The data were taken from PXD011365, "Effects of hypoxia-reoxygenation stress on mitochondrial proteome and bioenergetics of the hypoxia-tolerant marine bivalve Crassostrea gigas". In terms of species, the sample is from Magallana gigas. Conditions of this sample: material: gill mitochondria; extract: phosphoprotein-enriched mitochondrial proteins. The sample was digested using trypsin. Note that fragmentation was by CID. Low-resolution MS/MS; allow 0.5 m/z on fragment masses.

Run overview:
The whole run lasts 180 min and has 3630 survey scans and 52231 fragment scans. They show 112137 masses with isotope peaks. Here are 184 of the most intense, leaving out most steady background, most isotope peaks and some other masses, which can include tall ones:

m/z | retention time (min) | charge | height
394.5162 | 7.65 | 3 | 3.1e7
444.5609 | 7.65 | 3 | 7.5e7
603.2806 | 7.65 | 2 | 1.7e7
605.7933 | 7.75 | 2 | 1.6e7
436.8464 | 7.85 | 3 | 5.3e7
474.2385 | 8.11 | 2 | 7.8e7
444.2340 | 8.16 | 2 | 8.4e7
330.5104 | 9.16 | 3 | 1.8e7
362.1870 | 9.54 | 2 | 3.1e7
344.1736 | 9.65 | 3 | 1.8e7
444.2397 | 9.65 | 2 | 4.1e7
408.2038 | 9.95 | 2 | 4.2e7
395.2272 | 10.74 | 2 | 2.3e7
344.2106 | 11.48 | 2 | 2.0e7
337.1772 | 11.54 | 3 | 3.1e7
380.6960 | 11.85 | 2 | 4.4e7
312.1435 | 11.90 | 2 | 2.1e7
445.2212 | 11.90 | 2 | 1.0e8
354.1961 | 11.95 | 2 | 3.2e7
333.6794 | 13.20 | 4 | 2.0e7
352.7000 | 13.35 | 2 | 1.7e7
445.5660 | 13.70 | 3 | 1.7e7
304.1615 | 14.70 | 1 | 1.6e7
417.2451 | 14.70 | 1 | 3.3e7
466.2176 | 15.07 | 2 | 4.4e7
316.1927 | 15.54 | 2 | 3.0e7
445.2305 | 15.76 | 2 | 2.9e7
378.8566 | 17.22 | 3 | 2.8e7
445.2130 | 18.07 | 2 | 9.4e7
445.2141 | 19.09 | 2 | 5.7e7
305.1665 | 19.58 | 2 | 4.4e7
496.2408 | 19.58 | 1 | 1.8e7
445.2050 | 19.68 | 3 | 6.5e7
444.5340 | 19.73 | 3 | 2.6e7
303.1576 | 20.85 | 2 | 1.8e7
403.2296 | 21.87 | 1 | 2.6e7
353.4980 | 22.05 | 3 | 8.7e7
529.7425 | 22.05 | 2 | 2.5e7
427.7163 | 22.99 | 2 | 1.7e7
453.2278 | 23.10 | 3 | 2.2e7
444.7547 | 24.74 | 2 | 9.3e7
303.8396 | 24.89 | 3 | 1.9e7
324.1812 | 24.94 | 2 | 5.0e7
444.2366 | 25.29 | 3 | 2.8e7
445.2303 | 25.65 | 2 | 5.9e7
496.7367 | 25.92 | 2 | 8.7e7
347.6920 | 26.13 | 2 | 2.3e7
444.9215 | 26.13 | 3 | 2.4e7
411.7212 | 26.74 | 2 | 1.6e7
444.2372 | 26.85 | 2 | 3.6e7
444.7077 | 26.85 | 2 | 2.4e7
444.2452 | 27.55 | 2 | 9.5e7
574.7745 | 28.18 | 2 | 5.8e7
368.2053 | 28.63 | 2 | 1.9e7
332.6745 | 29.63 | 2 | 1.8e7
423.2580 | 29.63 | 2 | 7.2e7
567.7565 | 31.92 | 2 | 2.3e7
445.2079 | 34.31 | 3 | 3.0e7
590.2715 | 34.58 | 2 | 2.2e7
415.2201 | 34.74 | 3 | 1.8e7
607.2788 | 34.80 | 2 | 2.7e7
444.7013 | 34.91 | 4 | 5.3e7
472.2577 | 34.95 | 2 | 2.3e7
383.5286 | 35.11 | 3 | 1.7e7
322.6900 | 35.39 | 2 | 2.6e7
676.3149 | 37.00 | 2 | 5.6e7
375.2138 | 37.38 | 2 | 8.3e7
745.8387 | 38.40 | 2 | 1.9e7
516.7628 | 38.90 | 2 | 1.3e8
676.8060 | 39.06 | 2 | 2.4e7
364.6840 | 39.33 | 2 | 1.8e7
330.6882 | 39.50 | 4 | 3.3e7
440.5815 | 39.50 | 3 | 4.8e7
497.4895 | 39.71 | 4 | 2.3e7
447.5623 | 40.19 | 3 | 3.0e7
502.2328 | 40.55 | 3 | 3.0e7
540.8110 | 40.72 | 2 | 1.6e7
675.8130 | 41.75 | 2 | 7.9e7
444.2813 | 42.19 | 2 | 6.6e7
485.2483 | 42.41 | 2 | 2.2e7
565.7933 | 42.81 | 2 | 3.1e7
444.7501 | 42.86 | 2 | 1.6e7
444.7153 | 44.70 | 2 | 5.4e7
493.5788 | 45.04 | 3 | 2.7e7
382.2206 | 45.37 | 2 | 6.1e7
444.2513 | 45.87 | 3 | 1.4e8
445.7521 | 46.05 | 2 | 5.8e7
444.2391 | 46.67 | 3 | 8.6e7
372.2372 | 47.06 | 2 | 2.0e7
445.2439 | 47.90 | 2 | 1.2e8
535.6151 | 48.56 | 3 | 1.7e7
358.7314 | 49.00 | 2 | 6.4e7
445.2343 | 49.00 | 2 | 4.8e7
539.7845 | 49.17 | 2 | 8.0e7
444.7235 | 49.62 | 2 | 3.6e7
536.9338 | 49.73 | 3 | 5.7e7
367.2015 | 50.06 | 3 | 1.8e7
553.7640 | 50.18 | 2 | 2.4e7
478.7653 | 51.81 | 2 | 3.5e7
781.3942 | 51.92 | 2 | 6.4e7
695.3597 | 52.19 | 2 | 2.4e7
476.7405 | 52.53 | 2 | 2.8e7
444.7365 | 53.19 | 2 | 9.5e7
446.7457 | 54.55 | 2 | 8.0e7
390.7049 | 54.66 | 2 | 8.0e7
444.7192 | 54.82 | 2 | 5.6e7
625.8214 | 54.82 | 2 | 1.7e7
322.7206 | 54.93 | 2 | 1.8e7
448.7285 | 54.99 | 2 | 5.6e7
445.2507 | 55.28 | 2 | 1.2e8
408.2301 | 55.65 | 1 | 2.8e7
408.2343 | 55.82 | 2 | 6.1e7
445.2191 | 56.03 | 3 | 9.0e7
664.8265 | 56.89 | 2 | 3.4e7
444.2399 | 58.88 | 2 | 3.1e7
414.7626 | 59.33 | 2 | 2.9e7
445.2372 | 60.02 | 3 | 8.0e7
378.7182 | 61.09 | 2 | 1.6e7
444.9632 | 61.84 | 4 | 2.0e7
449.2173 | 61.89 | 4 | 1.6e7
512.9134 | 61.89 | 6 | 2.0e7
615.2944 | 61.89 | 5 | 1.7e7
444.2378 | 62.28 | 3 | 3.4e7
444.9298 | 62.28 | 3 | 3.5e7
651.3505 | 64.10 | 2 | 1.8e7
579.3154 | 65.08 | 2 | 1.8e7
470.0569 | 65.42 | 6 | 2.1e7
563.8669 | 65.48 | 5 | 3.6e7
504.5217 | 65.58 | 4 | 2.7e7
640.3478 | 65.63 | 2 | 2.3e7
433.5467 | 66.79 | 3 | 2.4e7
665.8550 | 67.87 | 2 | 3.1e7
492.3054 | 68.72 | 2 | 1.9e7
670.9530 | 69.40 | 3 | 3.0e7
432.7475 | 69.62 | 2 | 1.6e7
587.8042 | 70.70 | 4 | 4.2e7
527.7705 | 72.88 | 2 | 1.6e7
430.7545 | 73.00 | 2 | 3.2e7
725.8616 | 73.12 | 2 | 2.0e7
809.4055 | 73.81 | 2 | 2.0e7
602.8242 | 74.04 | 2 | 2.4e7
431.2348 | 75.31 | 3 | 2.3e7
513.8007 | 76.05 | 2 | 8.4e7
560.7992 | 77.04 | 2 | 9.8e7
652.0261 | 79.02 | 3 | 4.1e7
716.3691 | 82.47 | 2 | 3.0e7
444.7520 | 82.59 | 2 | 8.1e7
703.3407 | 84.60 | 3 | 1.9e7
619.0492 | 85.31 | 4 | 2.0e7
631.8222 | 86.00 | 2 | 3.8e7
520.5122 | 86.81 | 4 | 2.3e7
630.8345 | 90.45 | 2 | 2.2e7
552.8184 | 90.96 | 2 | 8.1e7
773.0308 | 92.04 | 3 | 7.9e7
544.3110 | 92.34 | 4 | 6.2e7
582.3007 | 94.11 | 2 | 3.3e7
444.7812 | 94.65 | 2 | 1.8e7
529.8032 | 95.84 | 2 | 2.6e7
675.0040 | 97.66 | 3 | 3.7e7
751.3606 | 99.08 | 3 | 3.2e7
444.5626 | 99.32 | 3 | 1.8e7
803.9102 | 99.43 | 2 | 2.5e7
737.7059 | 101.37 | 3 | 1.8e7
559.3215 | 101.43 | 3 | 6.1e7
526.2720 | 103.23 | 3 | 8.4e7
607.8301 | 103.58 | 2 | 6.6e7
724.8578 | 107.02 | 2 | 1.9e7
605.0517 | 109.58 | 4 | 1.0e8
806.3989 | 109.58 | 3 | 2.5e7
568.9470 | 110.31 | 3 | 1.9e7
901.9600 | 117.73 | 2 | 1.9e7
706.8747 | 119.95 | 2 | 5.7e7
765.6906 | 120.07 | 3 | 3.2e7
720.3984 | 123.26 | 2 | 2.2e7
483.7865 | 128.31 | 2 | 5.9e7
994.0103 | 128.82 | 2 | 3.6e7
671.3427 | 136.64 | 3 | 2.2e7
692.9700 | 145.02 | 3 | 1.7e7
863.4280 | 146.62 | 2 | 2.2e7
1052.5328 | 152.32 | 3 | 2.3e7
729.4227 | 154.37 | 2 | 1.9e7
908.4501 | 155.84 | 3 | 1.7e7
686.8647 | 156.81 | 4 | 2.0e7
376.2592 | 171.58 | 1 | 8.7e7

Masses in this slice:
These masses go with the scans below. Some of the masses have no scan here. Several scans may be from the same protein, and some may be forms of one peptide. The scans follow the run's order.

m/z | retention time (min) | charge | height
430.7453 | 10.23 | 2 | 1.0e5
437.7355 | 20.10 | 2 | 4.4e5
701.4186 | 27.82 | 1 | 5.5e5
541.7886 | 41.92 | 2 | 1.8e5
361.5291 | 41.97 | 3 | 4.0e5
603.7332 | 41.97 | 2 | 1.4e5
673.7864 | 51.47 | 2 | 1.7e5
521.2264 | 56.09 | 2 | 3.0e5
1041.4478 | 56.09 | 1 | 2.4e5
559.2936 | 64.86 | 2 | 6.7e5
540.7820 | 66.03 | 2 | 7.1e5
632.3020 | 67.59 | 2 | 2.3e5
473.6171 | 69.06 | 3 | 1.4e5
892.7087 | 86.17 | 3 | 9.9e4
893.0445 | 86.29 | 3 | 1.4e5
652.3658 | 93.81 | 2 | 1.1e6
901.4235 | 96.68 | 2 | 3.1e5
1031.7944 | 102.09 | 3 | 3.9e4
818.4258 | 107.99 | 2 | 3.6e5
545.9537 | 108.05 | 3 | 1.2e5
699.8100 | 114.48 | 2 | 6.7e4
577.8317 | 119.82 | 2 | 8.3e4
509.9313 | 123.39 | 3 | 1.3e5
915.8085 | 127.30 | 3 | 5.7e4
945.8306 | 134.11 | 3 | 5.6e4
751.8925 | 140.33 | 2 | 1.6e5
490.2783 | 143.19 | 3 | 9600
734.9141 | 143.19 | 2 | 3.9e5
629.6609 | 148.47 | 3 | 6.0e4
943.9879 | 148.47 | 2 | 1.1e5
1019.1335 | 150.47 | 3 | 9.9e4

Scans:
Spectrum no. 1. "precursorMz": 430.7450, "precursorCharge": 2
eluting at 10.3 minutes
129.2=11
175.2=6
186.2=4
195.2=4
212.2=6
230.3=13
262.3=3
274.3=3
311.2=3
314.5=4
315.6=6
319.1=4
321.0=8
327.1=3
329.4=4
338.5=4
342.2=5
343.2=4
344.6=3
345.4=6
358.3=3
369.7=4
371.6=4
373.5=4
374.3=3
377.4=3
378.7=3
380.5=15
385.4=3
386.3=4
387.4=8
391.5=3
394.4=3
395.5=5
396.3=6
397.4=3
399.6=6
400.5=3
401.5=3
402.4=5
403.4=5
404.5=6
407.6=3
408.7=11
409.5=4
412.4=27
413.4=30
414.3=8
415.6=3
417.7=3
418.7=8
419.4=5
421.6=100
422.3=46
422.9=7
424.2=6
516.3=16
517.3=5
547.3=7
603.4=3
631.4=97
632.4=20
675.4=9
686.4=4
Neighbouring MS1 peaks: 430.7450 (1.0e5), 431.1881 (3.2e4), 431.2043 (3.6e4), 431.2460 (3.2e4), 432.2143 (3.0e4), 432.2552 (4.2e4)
Top candidate: TKDELVR
Assignment confidence: probable, 90%
Source protein: RING-type E3 ubiquitin transferase (CGI_10007125, K1R9W0, Magallana gigas)
Identified fragments: 421.6: parent-H2O++, 631.4: y(5), 632.4: y(5) isotope, 516.3: y(4), 380.5: y(6)++, 230.3: b(2), 387.4: y(3), 212.2: b(2)-H2O, 175.2: y(1), 517.3: y(4) isotope, 686.4: b(6), 274.3: y(2)

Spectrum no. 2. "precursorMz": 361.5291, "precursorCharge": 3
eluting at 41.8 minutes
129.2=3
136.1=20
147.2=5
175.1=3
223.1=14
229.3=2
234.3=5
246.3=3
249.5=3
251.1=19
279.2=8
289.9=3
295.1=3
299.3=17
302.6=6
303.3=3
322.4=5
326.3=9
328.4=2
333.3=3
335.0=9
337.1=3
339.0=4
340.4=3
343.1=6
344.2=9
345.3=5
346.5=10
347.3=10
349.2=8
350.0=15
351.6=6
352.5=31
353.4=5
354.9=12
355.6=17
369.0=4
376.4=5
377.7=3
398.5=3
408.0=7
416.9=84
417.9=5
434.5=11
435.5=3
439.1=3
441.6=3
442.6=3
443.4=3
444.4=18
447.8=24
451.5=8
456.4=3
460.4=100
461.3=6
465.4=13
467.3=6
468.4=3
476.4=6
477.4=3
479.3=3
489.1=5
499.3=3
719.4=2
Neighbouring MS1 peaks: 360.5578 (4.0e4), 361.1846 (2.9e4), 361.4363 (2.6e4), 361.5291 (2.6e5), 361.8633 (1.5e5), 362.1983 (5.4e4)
Top candidate: YSIDKELSK
Assignment confidence: confident, 99%
Source protein: RING-type E3 ubiquitin transferase (CGI_10007125, K1R9W0, Magallana gigas)
Identified fragments: 460.4: y(8)++, 416.9: y(7)++, 136.1: imm(Y), 251.1: b(2), 355.6: parent-H2O+++, 223.1: a(2), 451.5: y(8)-H2O++, 476.4: y(4), 234.3: y(2), 147.2: y(1), 479.3: b(4)

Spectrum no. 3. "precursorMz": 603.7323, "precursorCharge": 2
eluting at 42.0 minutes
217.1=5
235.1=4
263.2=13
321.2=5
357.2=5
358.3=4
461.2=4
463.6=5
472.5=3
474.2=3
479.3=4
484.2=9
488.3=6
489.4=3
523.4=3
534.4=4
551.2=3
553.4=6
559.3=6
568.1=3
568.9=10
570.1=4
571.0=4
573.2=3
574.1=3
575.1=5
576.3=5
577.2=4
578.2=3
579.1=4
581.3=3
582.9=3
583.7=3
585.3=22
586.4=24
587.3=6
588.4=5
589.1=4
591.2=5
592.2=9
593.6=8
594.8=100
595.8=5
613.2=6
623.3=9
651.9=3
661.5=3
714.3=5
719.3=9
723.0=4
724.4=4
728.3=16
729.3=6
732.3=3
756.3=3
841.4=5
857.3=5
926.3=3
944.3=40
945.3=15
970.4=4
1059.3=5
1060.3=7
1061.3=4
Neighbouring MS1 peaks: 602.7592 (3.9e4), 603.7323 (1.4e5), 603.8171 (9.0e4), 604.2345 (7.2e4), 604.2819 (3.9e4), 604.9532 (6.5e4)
Top candidate: FDSEDEYC[+71.0371]K
Assignment confidence: probable, 90%
Source protein: Fermitin family-like protein 2 (CGI_10011808, K1QAR9, Magallana gigas)
Identified fragments: 594.8: parent-H2O++, 944.3: y(7), 728.3: y(5), 945.3: y(7) isotope, 263.2: b(2), 484.2: y(3), 1060.3: b(8), 613.2: y(4), 729.3: y(5) isotope, 857.3: y(6), 1059.3: y(8), 321.2: y(2), 479.3: b(4), 235.1: a(2), 1061.3: b(8) isotope, 461.2: b(4)-H2O, 926.3: y(7)-H2O

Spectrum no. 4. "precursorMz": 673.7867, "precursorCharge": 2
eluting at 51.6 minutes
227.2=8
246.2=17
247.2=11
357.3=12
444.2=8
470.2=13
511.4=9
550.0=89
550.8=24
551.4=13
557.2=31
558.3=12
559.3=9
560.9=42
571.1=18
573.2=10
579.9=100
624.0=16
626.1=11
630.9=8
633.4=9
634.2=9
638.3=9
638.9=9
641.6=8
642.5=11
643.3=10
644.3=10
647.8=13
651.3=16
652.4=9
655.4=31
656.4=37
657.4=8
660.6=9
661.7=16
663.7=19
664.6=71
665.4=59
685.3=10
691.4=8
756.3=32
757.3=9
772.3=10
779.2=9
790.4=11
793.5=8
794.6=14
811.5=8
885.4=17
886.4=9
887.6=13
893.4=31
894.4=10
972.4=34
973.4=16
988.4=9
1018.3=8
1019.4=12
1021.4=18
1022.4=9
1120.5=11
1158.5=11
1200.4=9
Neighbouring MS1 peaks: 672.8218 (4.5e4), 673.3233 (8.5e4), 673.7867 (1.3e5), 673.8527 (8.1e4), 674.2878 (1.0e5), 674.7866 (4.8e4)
Top candidate: TSWSEAQSYC[+57.0215]K
Assignment confidence: confident, 99%
Source protein: Macrophage mannose receptor 1 (A0A8W8K803, Magallana gigas)
Identified fragments: 579.9: y(9)++, 664.6: parent-H2O++, 972.4: y(8), 756.3: y(6), 557.2: y(4), 885.4: y(7), 973.4: y(8) isotope, 470.2: y(3), 558.3: y(4) isotope, 357.3: b(3)-H2O, 790.4: b(7), 1158.5: y(9), 644.3: b(6)-H2O, 685.3: y(5), 772.3: b(7)-H2O, 573.2: b(5)-H2O, 757.3: y(6) isotope, 886.4: y(7) isotope, 1200.4: b(10), 444.2: b(4)-H2O

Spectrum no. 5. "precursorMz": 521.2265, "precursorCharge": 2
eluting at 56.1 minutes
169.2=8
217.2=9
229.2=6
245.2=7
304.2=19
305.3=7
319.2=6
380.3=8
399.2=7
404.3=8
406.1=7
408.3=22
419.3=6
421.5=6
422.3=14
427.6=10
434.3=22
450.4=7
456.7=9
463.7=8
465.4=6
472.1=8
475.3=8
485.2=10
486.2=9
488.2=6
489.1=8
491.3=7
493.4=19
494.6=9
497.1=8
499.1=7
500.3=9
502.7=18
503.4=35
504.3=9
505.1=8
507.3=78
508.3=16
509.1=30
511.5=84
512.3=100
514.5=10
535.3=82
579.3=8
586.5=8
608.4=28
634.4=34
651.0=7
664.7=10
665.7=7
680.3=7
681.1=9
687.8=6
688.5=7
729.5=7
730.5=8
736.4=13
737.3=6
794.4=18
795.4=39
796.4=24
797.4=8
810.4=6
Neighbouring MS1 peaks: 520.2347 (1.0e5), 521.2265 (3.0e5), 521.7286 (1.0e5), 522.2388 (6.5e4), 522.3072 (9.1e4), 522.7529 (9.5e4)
Top candidate: [+42.0106]-SDYVTDSGR
Assignment confidence: confident, 99%
Source protein: Fermitin family-like protein 2 (CGI_10011808, K1QAR9, Magallana gigas)
Identified fragments: 512.3: parent-H2O++, 535.3: y(5), 507.3: b(4), 634.4: y(6), 608.4: b(5), 408.3: b(3), 434.3: y(4), 508.3: b(4) isotope, 217.2: a(2), 456.7: y(8)++, 797.4: y(7), 380.3: a(3), 245.2: b(2), 810.4: b(7), 319.2: y(3)

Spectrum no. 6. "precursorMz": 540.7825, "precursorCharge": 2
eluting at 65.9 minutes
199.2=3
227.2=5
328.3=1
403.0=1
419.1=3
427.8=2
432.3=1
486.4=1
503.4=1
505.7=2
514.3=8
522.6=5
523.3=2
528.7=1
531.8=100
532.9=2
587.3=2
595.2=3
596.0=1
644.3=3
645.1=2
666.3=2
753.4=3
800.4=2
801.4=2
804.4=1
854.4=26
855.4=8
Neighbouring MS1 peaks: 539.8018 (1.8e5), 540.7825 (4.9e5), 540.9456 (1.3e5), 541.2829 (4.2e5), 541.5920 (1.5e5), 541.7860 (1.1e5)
Top candidate: ILTSADFADK
Assignment confidence: probable, 90%
Source protein: Gamma-glutamyltranspeptidase 1 (CGI_10018218, K1QBZ0, Magallana gigas)
Identified fragments: 531.8: parent-H2O++, 854.4: y(8), 855.4: y(8) isotope, 227.2: b(2), 595.2: y(5), 753.4: y(7), 199.2: a(2)

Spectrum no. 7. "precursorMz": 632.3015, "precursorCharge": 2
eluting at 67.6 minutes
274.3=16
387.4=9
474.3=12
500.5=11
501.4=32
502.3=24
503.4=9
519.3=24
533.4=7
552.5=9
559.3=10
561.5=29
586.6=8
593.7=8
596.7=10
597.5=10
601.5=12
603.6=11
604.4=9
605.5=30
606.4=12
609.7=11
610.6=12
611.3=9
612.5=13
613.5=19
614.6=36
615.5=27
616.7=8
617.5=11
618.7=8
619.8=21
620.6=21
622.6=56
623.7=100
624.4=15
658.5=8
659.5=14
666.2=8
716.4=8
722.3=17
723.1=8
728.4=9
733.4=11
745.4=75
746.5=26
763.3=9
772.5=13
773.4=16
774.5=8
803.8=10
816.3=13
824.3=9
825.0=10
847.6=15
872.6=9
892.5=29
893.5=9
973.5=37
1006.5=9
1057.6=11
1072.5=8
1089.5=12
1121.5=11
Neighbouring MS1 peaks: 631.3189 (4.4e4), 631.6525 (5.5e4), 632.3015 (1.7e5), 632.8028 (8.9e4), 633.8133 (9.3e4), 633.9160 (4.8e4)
Top candidate: AADNFDENLVR
Assignment confidence: confident, 99%
Source protein: Myosin-Ib (A0A8W8NHQ6, Magallana gigas)
Identified fragments: 623.7: parent-H2O++, 745.4: y(6), 973.5: b(9)-NH3, 501.4: y(4), 892.5: y(7), 561.5: y(9)++, 746.5: y(6) isotope, 519.3: b(5), 274.3: y(2), 1089.5: b(10), 1121.5: y(9), 893.5: y(7) isotope, 387.4: y(3), 728.4: y(6)-NH3, 1006.5: y(8), 763.3: b(7), 1072.5: b(10)-NH3

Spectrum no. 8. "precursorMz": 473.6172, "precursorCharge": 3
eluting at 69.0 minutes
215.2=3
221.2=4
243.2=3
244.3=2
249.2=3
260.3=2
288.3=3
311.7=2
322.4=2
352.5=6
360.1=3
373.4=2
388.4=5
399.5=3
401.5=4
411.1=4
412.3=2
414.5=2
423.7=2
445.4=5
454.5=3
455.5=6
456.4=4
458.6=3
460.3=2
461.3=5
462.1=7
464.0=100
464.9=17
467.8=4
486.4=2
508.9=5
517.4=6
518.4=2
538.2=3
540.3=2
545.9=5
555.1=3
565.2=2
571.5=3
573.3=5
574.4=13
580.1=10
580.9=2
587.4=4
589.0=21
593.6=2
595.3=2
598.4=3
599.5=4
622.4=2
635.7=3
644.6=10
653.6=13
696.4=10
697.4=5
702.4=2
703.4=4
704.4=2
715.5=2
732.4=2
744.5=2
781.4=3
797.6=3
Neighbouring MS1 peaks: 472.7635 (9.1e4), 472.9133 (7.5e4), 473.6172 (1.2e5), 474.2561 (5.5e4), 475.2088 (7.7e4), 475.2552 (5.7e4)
Top candidate: IENHQPTLILIK
Assignment confidence: confident, 99%
Source protein: Protein SERAC1 (CGI_10016121, K1QN02, Magallana gigas)
Identified fragments: 589.0: y(10)++, 653.6: y(11)++, 580.1: y(10)-H2O++ or b(10)++, 644.6: y(11)-H2O++, 599.5: y(5), 797.6: y(7), 373.4: y(3), 486.4: y(4), 260.3: y(2), 622.4: b(5)

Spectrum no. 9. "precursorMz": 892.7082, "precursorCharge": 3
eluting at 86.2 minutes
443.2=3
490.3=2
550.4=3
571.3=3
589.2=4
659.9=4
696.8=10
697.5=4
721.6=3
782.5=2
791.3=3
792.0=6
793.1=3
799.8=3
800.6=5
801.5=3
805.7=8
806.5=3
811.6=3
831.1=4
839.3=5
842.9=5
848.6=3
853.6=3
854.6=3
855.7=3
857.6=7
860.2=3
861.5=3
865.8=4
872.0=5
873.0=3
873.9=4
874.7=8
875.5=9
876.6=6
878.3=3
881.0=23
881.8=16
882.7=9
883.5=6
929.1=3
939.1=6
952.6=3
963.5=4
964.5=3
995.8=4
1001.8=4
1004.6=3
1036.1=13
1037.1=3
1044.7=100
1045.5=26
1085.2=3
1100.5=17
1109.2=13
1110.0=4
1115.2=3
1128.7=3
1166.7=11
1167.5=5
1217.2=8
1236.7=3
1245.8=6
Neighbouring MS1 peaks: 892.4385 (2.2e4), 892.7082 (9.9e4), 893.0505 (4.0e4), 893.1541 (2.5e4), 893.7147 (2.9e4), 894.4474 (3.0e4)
Top candidate: WGTDEPNNYQQNEHC[+57.0215]AEIWER
Assignment confidence: confident, 99%
Source protein: Macrophage mannose receptor 1 (A0A8W8K803, Magallana gigas)
Identified fragments: 1044.7: y(16)++, 1100.5: y(8), 1109.2: y(17)++, 1166.7: y(18)++, 696.8: y(16)+++, 805.7: y(19)-H2O+++, 939.1: y(14)++, 589.2: b(5), 963.5: y(7), 571.3: b(5)-H2O, 490.3: y(3)

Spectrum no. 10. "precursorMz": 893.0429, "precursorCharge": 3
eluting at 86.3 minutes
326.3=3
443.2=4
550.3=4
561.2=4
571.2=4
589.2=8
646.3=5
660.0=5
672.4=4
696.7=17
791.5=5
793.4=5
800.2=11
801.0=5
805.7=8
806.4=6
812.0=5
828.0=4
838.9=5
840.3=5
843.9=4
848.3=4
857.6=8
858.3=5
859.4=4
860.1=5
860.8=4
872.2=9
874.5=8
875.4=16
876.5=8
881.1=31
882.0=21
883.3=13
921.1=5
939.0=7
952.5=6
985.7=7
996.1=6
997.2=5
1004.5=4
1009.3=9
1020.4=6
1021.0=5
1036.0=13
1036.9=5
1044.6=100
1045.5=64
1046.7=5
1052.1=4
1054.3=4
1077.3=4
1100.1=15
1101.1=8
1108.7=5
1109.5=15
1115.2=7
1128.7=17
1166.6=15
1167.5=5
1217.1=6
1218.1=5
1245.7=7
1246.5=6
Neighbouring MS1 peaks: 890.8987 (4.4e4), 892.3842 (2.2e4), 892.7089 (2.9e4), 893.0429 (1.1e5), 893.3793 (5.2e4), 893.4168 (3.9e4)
Top candidate: WGTDEPNNYQQNEHC[+57.0215]AEIWER at M+1
Assignment confidence: confident, 98%
Source protein: Macrophage mannose receptor 1 (A0A8W8K803, Magallana gigas)
Identified fragments: 1044.6: y(16)++, 696.7: y(16)+++, 1166.6: y(18)++, 1100.1: y(17)-H2O++ or y(8), 800.2: b(7) or y(12)++, 589.2: b(5), 939.0: y(14)++, 1245.7: y(20)++, 1217.1: y(19)++, 996.1: y(15)++, 571.2: b(5)-H2O, 1077.3: b(9), 672.4: y(10)++

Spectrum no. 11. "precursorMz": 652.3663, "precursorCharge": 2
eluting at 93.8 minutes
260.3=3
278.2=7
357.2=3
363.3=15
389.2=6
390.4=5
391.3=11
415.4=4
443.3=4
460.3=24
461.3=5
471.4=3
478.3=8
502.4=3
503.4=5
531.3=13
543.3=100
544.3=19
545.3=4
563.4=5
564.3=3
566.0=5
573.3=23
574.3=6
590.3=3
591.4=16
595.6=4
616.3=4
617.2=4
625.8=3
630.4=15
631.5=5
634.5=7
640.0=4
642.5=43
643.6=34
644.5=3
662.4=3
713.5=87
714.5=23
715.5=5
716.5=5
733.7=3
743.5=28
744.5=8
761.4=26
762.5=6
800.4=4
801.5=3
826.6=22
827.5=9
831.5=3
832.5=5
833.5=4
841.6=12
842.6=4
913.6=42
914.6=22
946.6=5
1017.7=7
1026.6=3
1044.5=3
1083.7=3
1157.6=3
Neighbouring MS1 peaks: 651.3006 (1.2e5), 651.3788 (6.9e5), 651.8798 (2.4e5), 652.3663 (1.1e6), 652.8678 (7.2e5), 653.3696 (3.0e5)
Top candidate: YGGLSIAVPGEIK
Assignment confidence: confident, 99%
Source protein: Gamma-glutamyltranspeptidase 1 (CGI_10018218, K1QBZ0, Magallana gigas)
Identified fragments: 543.3: y(5), 713.5: y(7), 642.5: y(6), 913.6: y(9), 743.5: b(8)-H2O, 761.4: b(8), 460.3: b(5)-H2O, 714.5: y(7) isotope, 573.3: b(6)-H2O, 826.6: y(8), 914.6: y(9) isotope, 544.3: y(5) isotope, 591.4: b(6), 363.3: a(4), 391.3: b(4), 827.5: y(8) isotope, 744.5: b(8)-H2O isotope, 478.3: b(5), 278.2: b(3), 762.5: b(8) isotope, 574.3: b(6)-H2O isotope, 389.2: y(3), 563.4: a(6), 1157.6: b(12), 662.4: b(7), 1044.5: b(11), 1083.7: y(11), 357.2: y(7)++, 260.3: y(2)

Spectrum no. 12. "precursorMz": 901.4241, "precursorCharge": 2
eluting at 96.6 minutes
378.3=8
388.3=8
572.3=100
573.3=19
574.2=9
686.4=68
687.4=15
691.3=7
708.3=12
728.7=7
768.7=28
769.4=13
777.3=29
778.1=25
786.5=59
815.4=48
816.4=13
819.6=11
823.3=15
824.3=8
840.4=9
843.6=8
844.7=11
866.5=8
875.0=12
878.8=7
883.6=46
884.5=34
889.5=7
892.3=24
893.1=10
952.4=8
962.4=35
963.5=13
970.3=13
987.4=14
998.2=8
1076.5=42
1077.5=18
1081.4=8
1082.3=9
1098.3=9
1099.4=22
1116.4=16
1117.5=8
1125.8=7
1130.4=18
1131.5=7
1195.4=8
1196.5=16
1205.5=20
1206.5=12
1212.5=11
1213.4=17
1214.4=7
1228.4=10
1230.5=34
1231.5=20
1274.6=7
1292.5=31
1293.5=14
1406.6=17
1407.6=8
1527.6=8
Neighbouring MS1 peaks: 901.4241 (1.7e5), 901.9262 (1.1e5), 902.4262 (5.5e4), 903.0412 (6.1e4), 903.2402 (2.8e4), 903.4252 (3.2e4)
Top candidate: FTFNSENFENPSLQK
Assignment confidence: confident, 99%
Source protein: DNA helicase (A0A8W8NM60, Magallana gigas)
Identified fragments: 572.3: y(5), 686.4: y(6), 815.4: y(7), 1076.5: y(9), 962.4: y(8), 1230.5: b(10), 1292.5: y(11), 777.3: y(13)++, 892.3: parent-H2O++, 1099.4: b(9)-NH3, 1231.5: b(10) isotope, 1205.5: y(10), 573.3: y(5) isotope, 1077.5: y(9) isotope, 1213.4: b(10)-NH3, 1406.6: y(12), 1116.4: b(9), 687.4: y(6) isotope, 823.3: b(7)-NH3, 987.4: b(8), 1293.5: y(11) isotope, 816.4: y(7) isotope, 970.3: b(8)-NH3, 963.5: y(8) isotope, 1206.5: y(10) isotope, 708.3: b(6)-H2O, 1212.5: b(10)-H2O, 1098.3: b(9)-H2O, 840.4: b(7), 1117.5: b(9) isotope, 388.3: y(3), 1407.6: y(12) isotope, 824.3: b(7)-NH3 isotope, 1527.6: b(13), 378.3: b(3)-H2O, 1214.4: b(10)-NH3 isotope, 1274.6: y(11)-H2O

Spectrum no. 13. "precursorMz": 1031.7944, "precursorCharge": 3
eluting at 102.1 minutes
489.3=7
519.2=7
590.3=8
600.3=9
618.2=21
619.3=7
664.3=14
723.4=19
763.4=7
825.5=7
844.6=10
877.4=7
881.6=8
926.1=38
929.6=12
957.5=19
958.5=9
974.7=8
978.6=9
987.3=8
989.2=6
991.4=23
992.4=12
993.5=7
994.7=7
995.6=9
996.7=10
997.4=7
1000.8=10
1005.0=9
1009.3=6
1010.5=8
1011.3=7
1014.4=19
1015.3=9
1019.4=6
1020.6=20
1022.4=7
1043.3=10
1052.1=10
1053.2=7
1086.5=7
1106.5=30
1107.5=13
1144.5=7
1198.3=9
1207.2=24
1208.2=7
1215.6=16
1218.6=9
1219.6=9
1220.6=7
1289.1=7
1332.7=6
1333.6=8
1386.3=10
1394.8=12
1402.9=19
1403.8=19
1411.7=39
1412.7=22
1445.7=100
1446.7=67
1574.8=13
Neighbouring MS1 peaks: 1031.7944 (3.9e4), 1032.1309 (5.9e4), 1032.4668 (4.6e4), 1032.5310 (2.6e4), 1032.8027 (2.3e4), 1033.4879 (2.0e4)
Top candidate: QNLNYHC[+57.0215]PTEFDEINNINNVYNDPR
Assignment confidence: probable, 90%
Source protein: Ig-like domain-containing protein (A0A8W8LFR6, Magallana gigas)
Identified fragments: 1445.7: y(12), 1446.7: y(12) isotope, 1411.7: b(23)++, 991.4: y(8), 1402.9: b(23)-H2O++, 723.4: y(12)++, 1215.6: b(20)++, 664.3: y(5), 1574.8: y(13), 929.6: b(15)-H2O++, 992.4: y(8) isotope, 1052.1: b(17)++, 995.6: b(16)++, 1218.6: y(10), 1219.6: y(10) isotope, 881.6: b(14)++, 1010.5: b(8)-NH3, 763.4: y(6), 1086.5: y(9)-H2O, 877.4: y(7), 1009.3: b(8)-H2O, 1332.7: y(11), 989.2: y(24)+++

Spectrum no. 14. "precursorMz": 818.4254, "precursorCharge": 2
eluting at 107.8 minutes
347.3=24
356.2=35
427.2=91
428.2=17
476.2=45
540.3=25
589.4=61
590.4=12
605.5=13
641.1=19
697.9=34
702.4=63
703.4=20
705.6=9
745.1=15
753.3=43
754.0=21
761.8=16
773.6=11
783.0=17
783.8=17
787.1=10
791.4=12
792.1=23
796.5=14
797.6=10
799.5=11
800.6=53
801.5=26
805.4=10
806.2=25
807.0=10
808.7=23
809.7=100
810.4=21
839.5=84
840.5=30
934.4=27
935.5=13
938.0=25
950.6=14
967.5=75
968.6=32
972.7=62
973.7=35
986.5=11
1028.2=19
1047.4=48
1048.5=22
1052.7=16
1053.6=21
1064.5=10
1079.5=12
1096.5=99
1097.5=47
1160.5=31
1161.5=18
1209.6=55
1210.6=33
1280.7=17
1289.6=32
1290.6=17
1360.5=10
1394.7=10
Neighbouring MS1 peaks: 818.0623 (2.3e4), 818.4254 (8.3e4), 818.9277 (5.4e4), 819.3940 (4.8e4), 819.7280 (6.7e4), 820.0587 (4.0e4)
Top candidate: [+42.0106]-AQNALEQHLLEATR
Assignment confidence: confident, 99%
Source protein: Thioredoxin domain-containing protein 9 (CGI_10027747, K1PVT8, Magallana gigas)
Identified fragments: 809.7: parent-H2O++, 1096.5: y(9), 427.2: b(4), 839.5: y(7), 967.5: y(8), 702.4: y(6), 589.4: y(5), 1209.6: y(10), 1047.4: b(9), 1097.5: y(9) isotope, 476.2: y(4), 356.2: b(3), 697.9: y(12)++, 1210.6: y(10) isotope, 1289.6: b(11), 968.6: y(8) isotope, 1160.5: b(10), 840.5: y(7) isotope, 934.4: b(8), 540.3: b(5), 347.3: y(3), 1048.5: b(9) isotope, 703.4: y(6) isotope, 641.1: y(11)++, 1161.5: b(10) isotope, 428.2: b(4) isotope, 1290.6: b(11) isotope, 1280.7: y(11), 935.5: b(8) isotope, 605.5: y(10)++, 590.4: y(5) isotope, 1079.5: y(9)-NH3, 1394.7: y(12)

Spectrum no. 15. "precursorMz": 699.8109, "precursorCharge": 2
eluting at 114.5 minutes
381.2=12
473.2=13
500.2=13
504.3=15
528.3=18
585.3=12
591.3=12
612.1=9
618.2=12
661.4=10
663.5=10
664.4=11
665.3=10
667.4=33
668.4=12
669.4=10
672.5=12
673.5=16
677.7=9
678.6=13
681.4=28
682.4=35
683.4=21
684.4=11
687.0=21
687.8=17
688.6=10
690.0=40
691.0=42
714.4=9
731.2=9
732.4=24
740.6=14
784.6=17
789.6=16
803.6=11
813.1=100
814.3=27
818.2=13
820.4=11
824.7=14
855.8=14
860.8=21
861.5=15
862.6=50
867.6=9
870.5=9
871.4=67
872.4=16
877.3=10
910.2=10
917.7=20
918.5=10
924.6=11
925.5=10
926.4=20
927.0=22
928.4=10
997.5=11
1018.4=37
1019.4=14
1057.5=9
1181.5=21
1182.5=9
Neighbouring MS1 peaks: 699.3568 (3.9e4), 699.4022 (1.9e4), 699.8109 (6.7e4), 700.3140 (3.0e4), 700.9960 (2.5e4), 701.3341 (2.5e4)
Top candidate: not identified

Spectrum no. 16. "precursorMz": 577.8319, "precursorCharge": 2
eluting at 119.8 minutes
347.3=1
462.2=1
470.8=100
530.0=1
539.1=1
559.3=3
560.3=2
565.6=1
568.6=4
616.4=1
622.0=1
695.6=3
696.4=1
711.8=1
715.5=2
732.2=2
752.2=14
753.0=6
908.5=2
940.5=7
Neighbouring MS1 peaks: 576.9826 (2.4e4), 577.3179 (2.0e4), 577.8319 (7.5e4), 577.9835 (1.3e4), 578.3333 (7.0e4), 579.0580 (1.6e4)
Top candidate: DVPGAVWIGLK
Assignment confidence: probable, 90%
Source protein: Macrophage mannose receptor 1 (A0A8W8K803, Magallana gigas)
Identified fragments: 470.8: y(9)++, 940.5: y(9), 568.6: parent-H2O++

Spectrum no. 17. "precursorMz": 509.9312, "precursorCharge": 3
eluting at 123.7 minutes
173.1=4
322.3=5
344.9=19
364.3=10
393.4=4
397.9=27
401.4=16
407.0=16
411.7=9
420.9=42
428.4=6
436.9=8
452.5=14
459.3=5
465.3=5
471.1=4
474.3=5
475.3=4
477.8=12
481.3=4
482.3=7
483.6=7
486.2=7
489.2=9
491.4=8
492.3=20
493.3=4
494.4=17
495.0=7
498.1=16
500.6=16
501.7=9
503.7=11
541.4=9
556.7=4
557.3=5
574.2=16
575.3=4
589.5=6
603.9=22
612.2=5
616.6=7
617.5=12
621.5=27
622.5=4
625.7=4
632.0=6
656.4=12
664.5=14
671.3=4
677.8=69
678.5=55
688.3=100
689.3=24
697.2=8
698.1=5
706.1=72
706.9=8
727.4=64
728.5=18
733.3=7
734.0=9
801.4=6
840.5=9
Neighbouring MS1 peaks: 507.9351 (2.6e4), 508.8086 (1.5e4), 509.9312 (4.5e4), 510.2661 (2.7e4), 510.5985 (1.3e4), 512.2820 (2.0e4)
Top candidate: KADLIDAINDHFGV
Assignment confidence: confident, 99%
Source protein: DNA helicase (A0A8W8NM60, Magallana gigas)
Identified fragments: 688.3: y(6), 706.1: b(13)++, 677.8: b(12)++, 727.4: b(7), 420.9: b(8)++, 689.3: y(6) isotope, 603.9: b(11)++, 344.9: y(6)++, 728.5: b(7) isotope, 494.4: y(9)++, 574.2: y(5), 401.4: y(7)++, 477.8: b(9)++, 656.4: b(6), 364.3: b(7)++, 411.7: b(8)-H2O++, 541.4: b(5), 840.5: b(8), 436.9: y(8)++, 801.4: y(7), 428.4: b(4), 322.3: y(3), 459.3: y(4), 671.3: y(6)-NH3, 575.3: y(5) isotope

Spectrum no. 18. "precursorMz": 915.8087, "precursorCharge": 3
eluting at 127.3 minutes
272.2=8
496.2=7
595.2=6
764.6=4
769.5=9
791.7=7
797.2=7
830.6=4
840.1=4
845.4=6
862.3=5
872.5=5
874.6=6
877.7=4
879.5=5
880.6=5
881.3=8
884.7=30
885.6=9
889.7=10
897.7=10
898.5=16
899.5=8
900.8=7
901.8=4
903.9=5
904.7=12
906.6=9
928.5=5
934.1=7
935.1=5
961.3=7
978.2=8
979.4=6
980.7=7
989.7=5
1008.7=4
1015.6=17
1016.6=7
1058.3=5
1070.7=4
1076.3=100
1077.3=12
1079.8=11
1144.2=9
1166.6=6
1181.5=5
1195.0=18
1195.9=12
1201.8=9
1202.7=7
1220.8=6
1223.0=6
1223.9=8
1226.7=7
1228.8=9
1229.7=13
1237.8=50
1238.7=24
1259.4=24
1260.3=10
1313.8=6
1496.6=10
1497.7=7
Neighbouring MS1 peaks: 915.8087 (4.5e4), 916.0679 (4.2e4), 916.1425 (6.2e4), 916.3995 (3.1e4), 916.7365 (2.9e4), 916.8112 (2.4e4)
Top candidate: [-17.0265]-QTPADVPVTPIQVDIKNPEDYVAPR
Assignment confidence: likely, 80%
Alternative assignments: anything else (unlikely, 20%)
Source protein: Fermitin family-like protein 2 (CGI_10011808, K1QAR9, Magallana gigas), if the peptide is right
Identified fragments: 1076.3: y(19)++, 1237.8: b(23)++, 1228.8: b(23)-H2O++, 272.2: y(2), 978.2: y(17)++, 496.2: b(5), 595.2: b(6), 989.7: b(10), 928.5: y(8)-H2O

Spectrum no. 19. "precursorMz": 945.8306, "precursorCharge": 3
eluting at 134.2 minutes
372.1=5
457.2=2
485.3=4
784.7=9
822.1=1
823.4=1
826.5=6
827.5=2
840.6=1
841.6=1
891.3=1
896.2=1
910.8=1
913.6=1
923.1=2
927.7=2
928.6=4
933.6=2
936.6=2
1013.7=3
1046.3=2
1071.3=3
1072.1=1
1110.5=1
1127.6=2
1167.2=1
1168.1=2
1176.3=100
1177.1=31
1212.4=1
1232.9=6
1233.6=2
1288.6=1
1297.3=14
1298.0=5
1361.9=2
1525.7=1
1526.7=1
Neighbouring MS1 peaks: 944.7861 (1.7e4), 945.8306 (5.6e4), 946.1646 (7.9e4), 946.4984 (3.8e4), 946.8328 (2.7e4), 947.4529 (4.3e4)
Top candidate: IEEIPLDEVNLSSNETLIPVAHFQK
Assignment confidence: probable, 90%
Source protein: Ubiquitin carboxyl-terminal hydrolase 7 (A0A8W8IXV9, Magallana gigas)
Identified fragments: 1176.3: y(21)++, 1297.3: y(23)++, 784.7: y(21)+++, 1232.9: y(22)++, 826.5: y(7), 372.1: b(3), 485.3: b(4), 1071.3: y(19)++, 1013.7: y(18)++, 827.5: y(7) isotope, 1361.9: y(24)++

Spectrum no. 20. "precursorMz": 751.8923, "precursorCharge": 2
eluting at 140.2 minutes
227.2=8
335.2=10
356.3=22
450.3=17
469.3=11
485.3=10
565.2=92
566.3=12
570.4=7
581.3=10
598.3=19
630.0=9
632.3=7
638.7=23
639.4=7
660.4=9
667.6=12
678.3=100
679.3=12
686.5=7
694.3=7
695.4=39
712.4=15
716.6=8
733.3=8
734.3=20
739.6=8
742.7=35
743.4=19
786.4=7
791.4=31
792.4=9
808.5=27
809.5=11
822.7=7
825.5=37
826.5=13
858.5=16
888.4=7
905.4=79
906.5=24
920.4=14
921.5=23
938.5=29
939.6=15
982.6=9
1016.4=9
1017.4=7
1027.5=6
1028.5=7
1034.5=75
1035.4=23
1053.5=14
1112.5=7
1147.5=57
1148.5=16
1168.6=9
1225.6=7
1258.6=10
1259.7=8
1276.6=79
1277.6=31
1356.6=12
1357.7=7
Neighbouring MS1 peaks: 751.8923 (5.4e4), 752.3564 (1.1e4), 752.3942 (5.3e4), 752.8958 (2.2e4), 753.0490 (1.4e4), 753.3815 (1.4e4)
Top candidate: ILELENLIDDGMK
Assignment confidence: confident, 99%
Source protein: DNA helicase (A0A8W8NM60, Magallana gigas)
Identified fragments: 678.3: y(6), 565.2: y(5), 905.4: y(8), 1276.6: y(11), 1034.5: y(9), 1147.5: y(10), 695.4: y(12)++, 825.5: b(7), 742.7: parent-H2O++, 1277.6: y(11) isotope, 791.4: y(7), 938.5: b(8), 808.5: b(7)-NH3, 906.5: y(8) isotope, 921.5: b(8)-NH3, 638.7: y(11)++, 1035.4: y(9) isotope, 356.3: b(3), 598.3: b(5), 450.3: y(4), 1148.5: y(10) isotope, 939.6: b(8) isotope, 712.4: b(6), 1053.5: b(9), 826.5: b(7) isotope, 679.3: y(6) isotope, 566.3: y(5) isotope, 1356.6: b(12), 469.3: b(4), 809.5: b(7)-NH3 isotope, 1258.6: y(11)-H2O, 335.2: y(3), 581.3: b(5)-NH3, 1016.4: y(9)-H2O, 1168.6: b(10), 792.4: y(7) isotope, 630.0: y(11)-H2O++, 227.2: b(2), 570.4: a(5), 1357.7: b(12) isotope, 694.3: b(6)-H2O, 888.4: y(8)-NH3, 686.5: y(12)-H2O++, 1225.6: b(11)

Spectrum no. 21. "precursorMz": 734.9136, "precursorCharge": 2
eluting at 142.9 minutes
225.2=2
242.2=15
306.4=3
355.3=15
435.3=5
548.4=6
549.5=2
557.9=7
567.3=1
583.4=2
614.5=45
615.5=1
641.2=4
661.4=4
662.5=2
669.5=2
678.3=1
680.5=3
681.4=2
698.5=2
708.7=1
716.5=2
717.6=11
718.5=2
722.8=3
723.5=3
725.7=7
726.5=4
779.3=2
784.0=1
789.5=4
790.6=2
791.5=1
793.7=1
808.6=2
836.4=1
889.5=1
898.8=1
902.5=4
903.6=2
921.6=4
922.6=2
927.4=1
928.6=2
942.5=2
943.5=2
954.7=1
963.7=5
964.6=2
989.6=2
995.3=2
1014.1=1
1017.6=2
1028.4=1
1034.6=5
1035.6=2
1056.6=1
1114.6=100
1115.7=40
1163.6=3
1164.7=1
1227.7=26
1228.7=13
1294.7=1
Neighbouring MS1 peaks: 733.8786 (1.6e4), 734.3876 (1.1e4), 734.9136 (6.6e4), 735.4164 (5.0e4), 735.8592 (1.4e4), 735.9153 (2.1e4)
Top candidate: LQLPDLQILEMR
Assignment confidence: confident, 99%
Source protein: Fermitin family-like protein 2 (CGI_10011808, K1QAR9, Magallana gigas)
Identified fragments: 1114.6: y(9), 614.5: y(10)++, 1115.7: y(9) isotope, 1227.7: y(10), 242.2: b(2), 355.3: b(3), 1228.7: y(10) isotope, 557.9: y(9)++, 548.4: y(4), 1034.6: b(9), 789.5: y(6), 661.4: y(5), 921.6: b(8), 902.5: y(7), 306.4: y(2), 680.5: b(6), 1163.6: b(10), 808.6: b(7), 922.6: b(8) isotope, 1035.6: b(9) isotope, 549.5: y(4) isotope, 1164.7: b(10) isotope

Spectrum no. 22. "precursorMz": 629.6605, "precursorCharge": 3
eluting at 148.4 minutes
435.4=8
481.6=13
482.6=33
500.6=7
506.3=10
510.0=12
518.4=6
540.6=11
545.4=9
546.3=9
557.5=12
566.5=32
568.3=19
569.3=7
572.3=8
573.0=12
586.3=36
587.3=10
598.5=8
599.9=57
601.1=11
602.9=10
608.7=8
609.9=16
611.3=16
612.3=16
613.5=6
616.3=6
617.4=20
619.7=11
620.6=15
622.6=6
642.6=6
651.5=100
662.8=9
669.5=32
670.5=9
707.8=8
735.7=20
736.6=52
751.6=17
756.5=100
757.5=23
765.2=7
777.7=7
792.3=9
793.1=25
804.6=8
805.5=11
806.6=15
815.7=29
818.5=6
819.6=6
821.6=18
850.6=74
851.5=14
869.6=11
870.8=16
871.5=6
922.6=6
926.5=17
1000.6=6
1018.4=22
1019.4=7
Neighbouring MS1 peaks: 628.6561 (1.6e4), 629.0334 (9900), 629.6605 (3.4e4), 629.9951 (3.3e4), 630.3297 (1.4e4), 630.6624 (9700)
Top candidate: AWQSLPDYGISYFIVK
Assignment confidence: confident, 99%
Source protein: Fermitin family-like protein 2 (CGI_10011808, K1QAR9, Magallana gigas)
Identified fragments: 651.5: y(11)++, 756.5: y(6), 586.3: b(5), 669.5: y(5), 566.5: b(10)++, 815.7: y(14)++, 757.5: y(6) isotope, 1018.4: b(9), 568.3: b(5)-H2O, 821.6: b(14)++, 751.6: y(13)++, 926.5: y(8), 609.9: b(11)++, 557.5: b(10)-H2O++, 510.0: b(9)++, 869.6: y(7), 602.9: y(10)++, 587.3: b(5) isotope, 506.3: y(4), 670.5: y(5) isotope, 545.4: y(9)++, 435.4: y(7)++, 1019.4: b(9) isotope, 1000.6: b(9)-H2O

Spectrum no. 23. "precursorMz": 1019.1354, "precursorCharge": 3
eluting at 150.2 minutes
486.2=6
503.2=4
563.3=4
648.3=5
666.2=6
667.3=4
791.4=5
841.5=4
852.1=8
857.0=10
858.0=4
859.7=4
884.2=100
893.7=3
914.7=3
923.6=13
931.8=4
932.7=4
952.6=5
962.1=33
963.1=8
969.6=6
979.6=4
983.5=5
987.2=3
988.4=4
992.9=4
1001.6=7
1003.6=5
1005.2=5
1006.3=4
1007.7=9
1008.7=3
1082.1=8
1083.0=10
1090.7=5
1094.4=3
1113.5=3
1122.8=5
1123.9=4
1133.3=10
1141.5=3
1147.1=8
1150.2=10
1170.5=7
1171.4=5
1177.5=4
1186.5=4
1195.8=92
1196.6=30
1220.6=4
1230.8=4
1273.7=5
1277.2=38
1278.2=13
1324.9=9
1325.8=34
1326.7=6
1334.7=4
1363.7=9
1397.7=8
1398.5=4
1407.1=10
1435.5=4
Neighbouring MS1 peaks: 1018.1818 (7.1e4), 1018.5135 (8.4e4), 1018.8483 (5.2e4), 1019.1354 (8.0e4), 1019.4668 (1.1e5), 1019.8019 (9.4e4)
Top candidate: WGSGDYPEIQPIGEDLKSEYEVWDDK
Assignment confidence: confident, 99%
Source protein: NADH dehydrogenase [ubiquinone] 1 beta subcomplex subunit 8, mitochondrial (A0A8W8MIZ3, Magallana gigas)
Identified fragments: 884.2: y(22)-H2O+++, 1195.8: y(20)++, 1277.2: y(21)++, 962.1: y(16)++, 1133.3: b(10), 1083.0: y(18)++, 857.0: y(14)++, 1407.1: y(24)++, 852.1: y(21)+++, 1397.7: b(24)++ or y(24)-H2O++, 1147.1: y(19)++, 1170.5: y(9), 666.2: b(6), 1005.2: b(9), 1171.4: y(9) isotope, 791.4: y(6), 1006.3: b(9) isotope, 1334.7: y(22)++, 563.3: y(4)

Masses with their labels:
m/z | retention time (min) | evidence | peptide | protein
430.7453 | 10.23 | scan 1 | TKDELVR | RING-type E3 ubiquitin transferase (K1R9W0)
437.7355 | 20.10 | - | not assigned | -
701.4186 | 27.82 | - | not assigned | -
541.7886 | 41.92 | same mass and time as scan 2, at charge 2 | YSIDKELSK | RING-type E3 ubiquitin transferase (K1R9W0)
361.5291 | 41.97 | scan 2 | YSIDKELSK | RING-type E3 ubiquitin transferase (K1R9W0)
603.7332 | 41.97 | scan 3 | FDSEDEYC[+71.0371]K | Fermitin family-like protein 2 (K1QAR9)
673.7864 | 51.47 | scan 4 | TSWSEAQSYC[+57.0215]K | Macrophage mannose receptor 1 (A0A8W8K803)
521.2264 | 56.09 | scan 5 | [+42.0106]-SDYVTDSGR | Fermitin family-like protein 2 (K1QAR9)
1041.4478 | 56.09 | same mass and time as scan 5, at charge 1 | [+42.0106]-SDYVTDSGR | Fermitin family-like protein 2 (K1QAR9)
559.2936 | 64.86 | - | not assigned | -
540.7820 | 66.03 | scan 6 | ILTSADFADK | Gamma-glutamyltranspeptidase 1 (K1QBZ0)
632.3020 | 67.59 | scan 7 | AADNFDENLVR | Myosin-Ib (A0A8W8NHQ6)
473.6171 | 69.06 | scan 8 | IENHQPTLILIK | Protein SERAC1 (K1QN02)
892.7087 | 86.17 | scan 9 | WGTDEPNNYQQNEHC[+57.0215]AEIWER | Macrophage mannose receptor 1 (A0A8W8K803)
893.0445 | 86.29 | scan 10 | WGTDEPNNYQQNEHC[+57.0215]AEIWER at M+1 | Macrophage mannose receptor 1 (A0A8W8K803)
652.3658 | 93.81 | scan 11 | YGGLSIAVPGEIK | Gamma-glutamyltranspeptidase 1 (K1QBZ0)
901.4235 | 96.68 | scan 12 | FTFNSENFENPSLQK | DNA helicase (A0A8W8NM60)
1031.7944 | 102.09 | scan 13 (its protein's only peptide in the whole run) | QNLNYHC[+57.0215]PTEFDEINNINNVYNDPR | Ig-like domain-containing protein (A0A8W8LFR6) (rests on one peptide)
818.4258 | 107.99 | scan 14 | [+42.0106]-AQNALEQHLLEATR | Thioredoxin domain-containing protein 9 (K1PVT8)
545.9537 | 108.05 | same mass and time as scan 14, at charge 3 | [+42.0106]-AQNALEQHLLEATR | Thioredoxin domain-containing protein 9 (K1PVT8)
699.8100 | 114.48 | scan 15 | not assigned | -
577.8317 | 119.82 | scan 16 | DVPGAVWIGLK | Macrophage mannose receptor 1 (A0A8W8K803)
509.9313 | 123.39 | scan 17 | KADLIDAINDHFGV | DNA helicase (A0A8W8NM60)
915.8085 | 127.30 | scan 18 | [-17.0265]-QTPADVPVTPIQVDIKNPEDYVAPR (uncertain) | Fermitin family-like protein 2 (K1QAR9), if the peptide is right
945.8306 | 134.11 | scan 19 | IEEIPLDEVNLSSNETLIPVAHFQK | Ubiquitin carboxyl-terminal hydrolase 7 (A0A8W8IXV9)
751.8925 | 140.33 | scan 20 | ILELENLIDDGMK | DNA helicase (A0A8W8NM60)
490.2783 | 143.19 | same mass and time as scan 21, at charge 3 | LQLPDLQILEMR | Fermitin family-like protein 2 (K1QAR9)
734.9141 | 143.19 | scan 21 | LQLPDLQILEMR | Fermitin family-like protein 2 (K1QAR9)
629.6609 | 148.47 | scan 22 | AWQSLPDYGISYFIVK | Fermitin family-like protein 2 (K1QAR9)
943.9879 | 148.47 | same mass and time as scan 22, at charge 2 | AWQSLPDYGISYFIVK | Fermitin family-like protein 2 (K1QAR9)
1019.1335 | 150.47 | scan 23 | WGSGDYPEIQPIGEDLKSEYEVWDDK | NADH dehydrogenase [ubiquinone] 1 beta subcomplex subunit 8, mitochondrial (A0A8W8MIZ3)

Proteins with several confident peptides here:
- Scans 1 and 2: 2 peptides of RING-type E3 ubiquitin transferase (CGI_10007125, K1R9W0, Magallana gigas). These scans cover residues 45-53 and 226-232 of its 366 residues.
- Scans 3, 5, 21 and 22: 4 peptides of Fermitin family-like protein 2 (CGI_10011808, K1QAR9, Magallana gigas). These scans cover residues 2-10, 98-109, 479-487 and 580-595 of its 619 residues. Scan 18 may belong here too.
- Scans 4, 9, 10 and 16: 3 peptides of Macrophage mannose receptor 1 (A0A8W8K803, Magallana gigas). These scans cover residues 123-143, 682-692 and 1525-1535 of its 1894 residues.
- Scans 6 and 11: 2 peptides of Gamma-glutamyltranspeptidase 1 (CGI_10018218, K1QBZ0, Magallana gigas). These scans cover residues 135-147 and 358-367 of its 584 residues.
- Scans 12, 17 and 20: 3 peptides of DNA helicase (A0A8W8NM60, Magallana gigas). These scans cover residues 126-138, 480-494 and 608-621 of its 621 residues.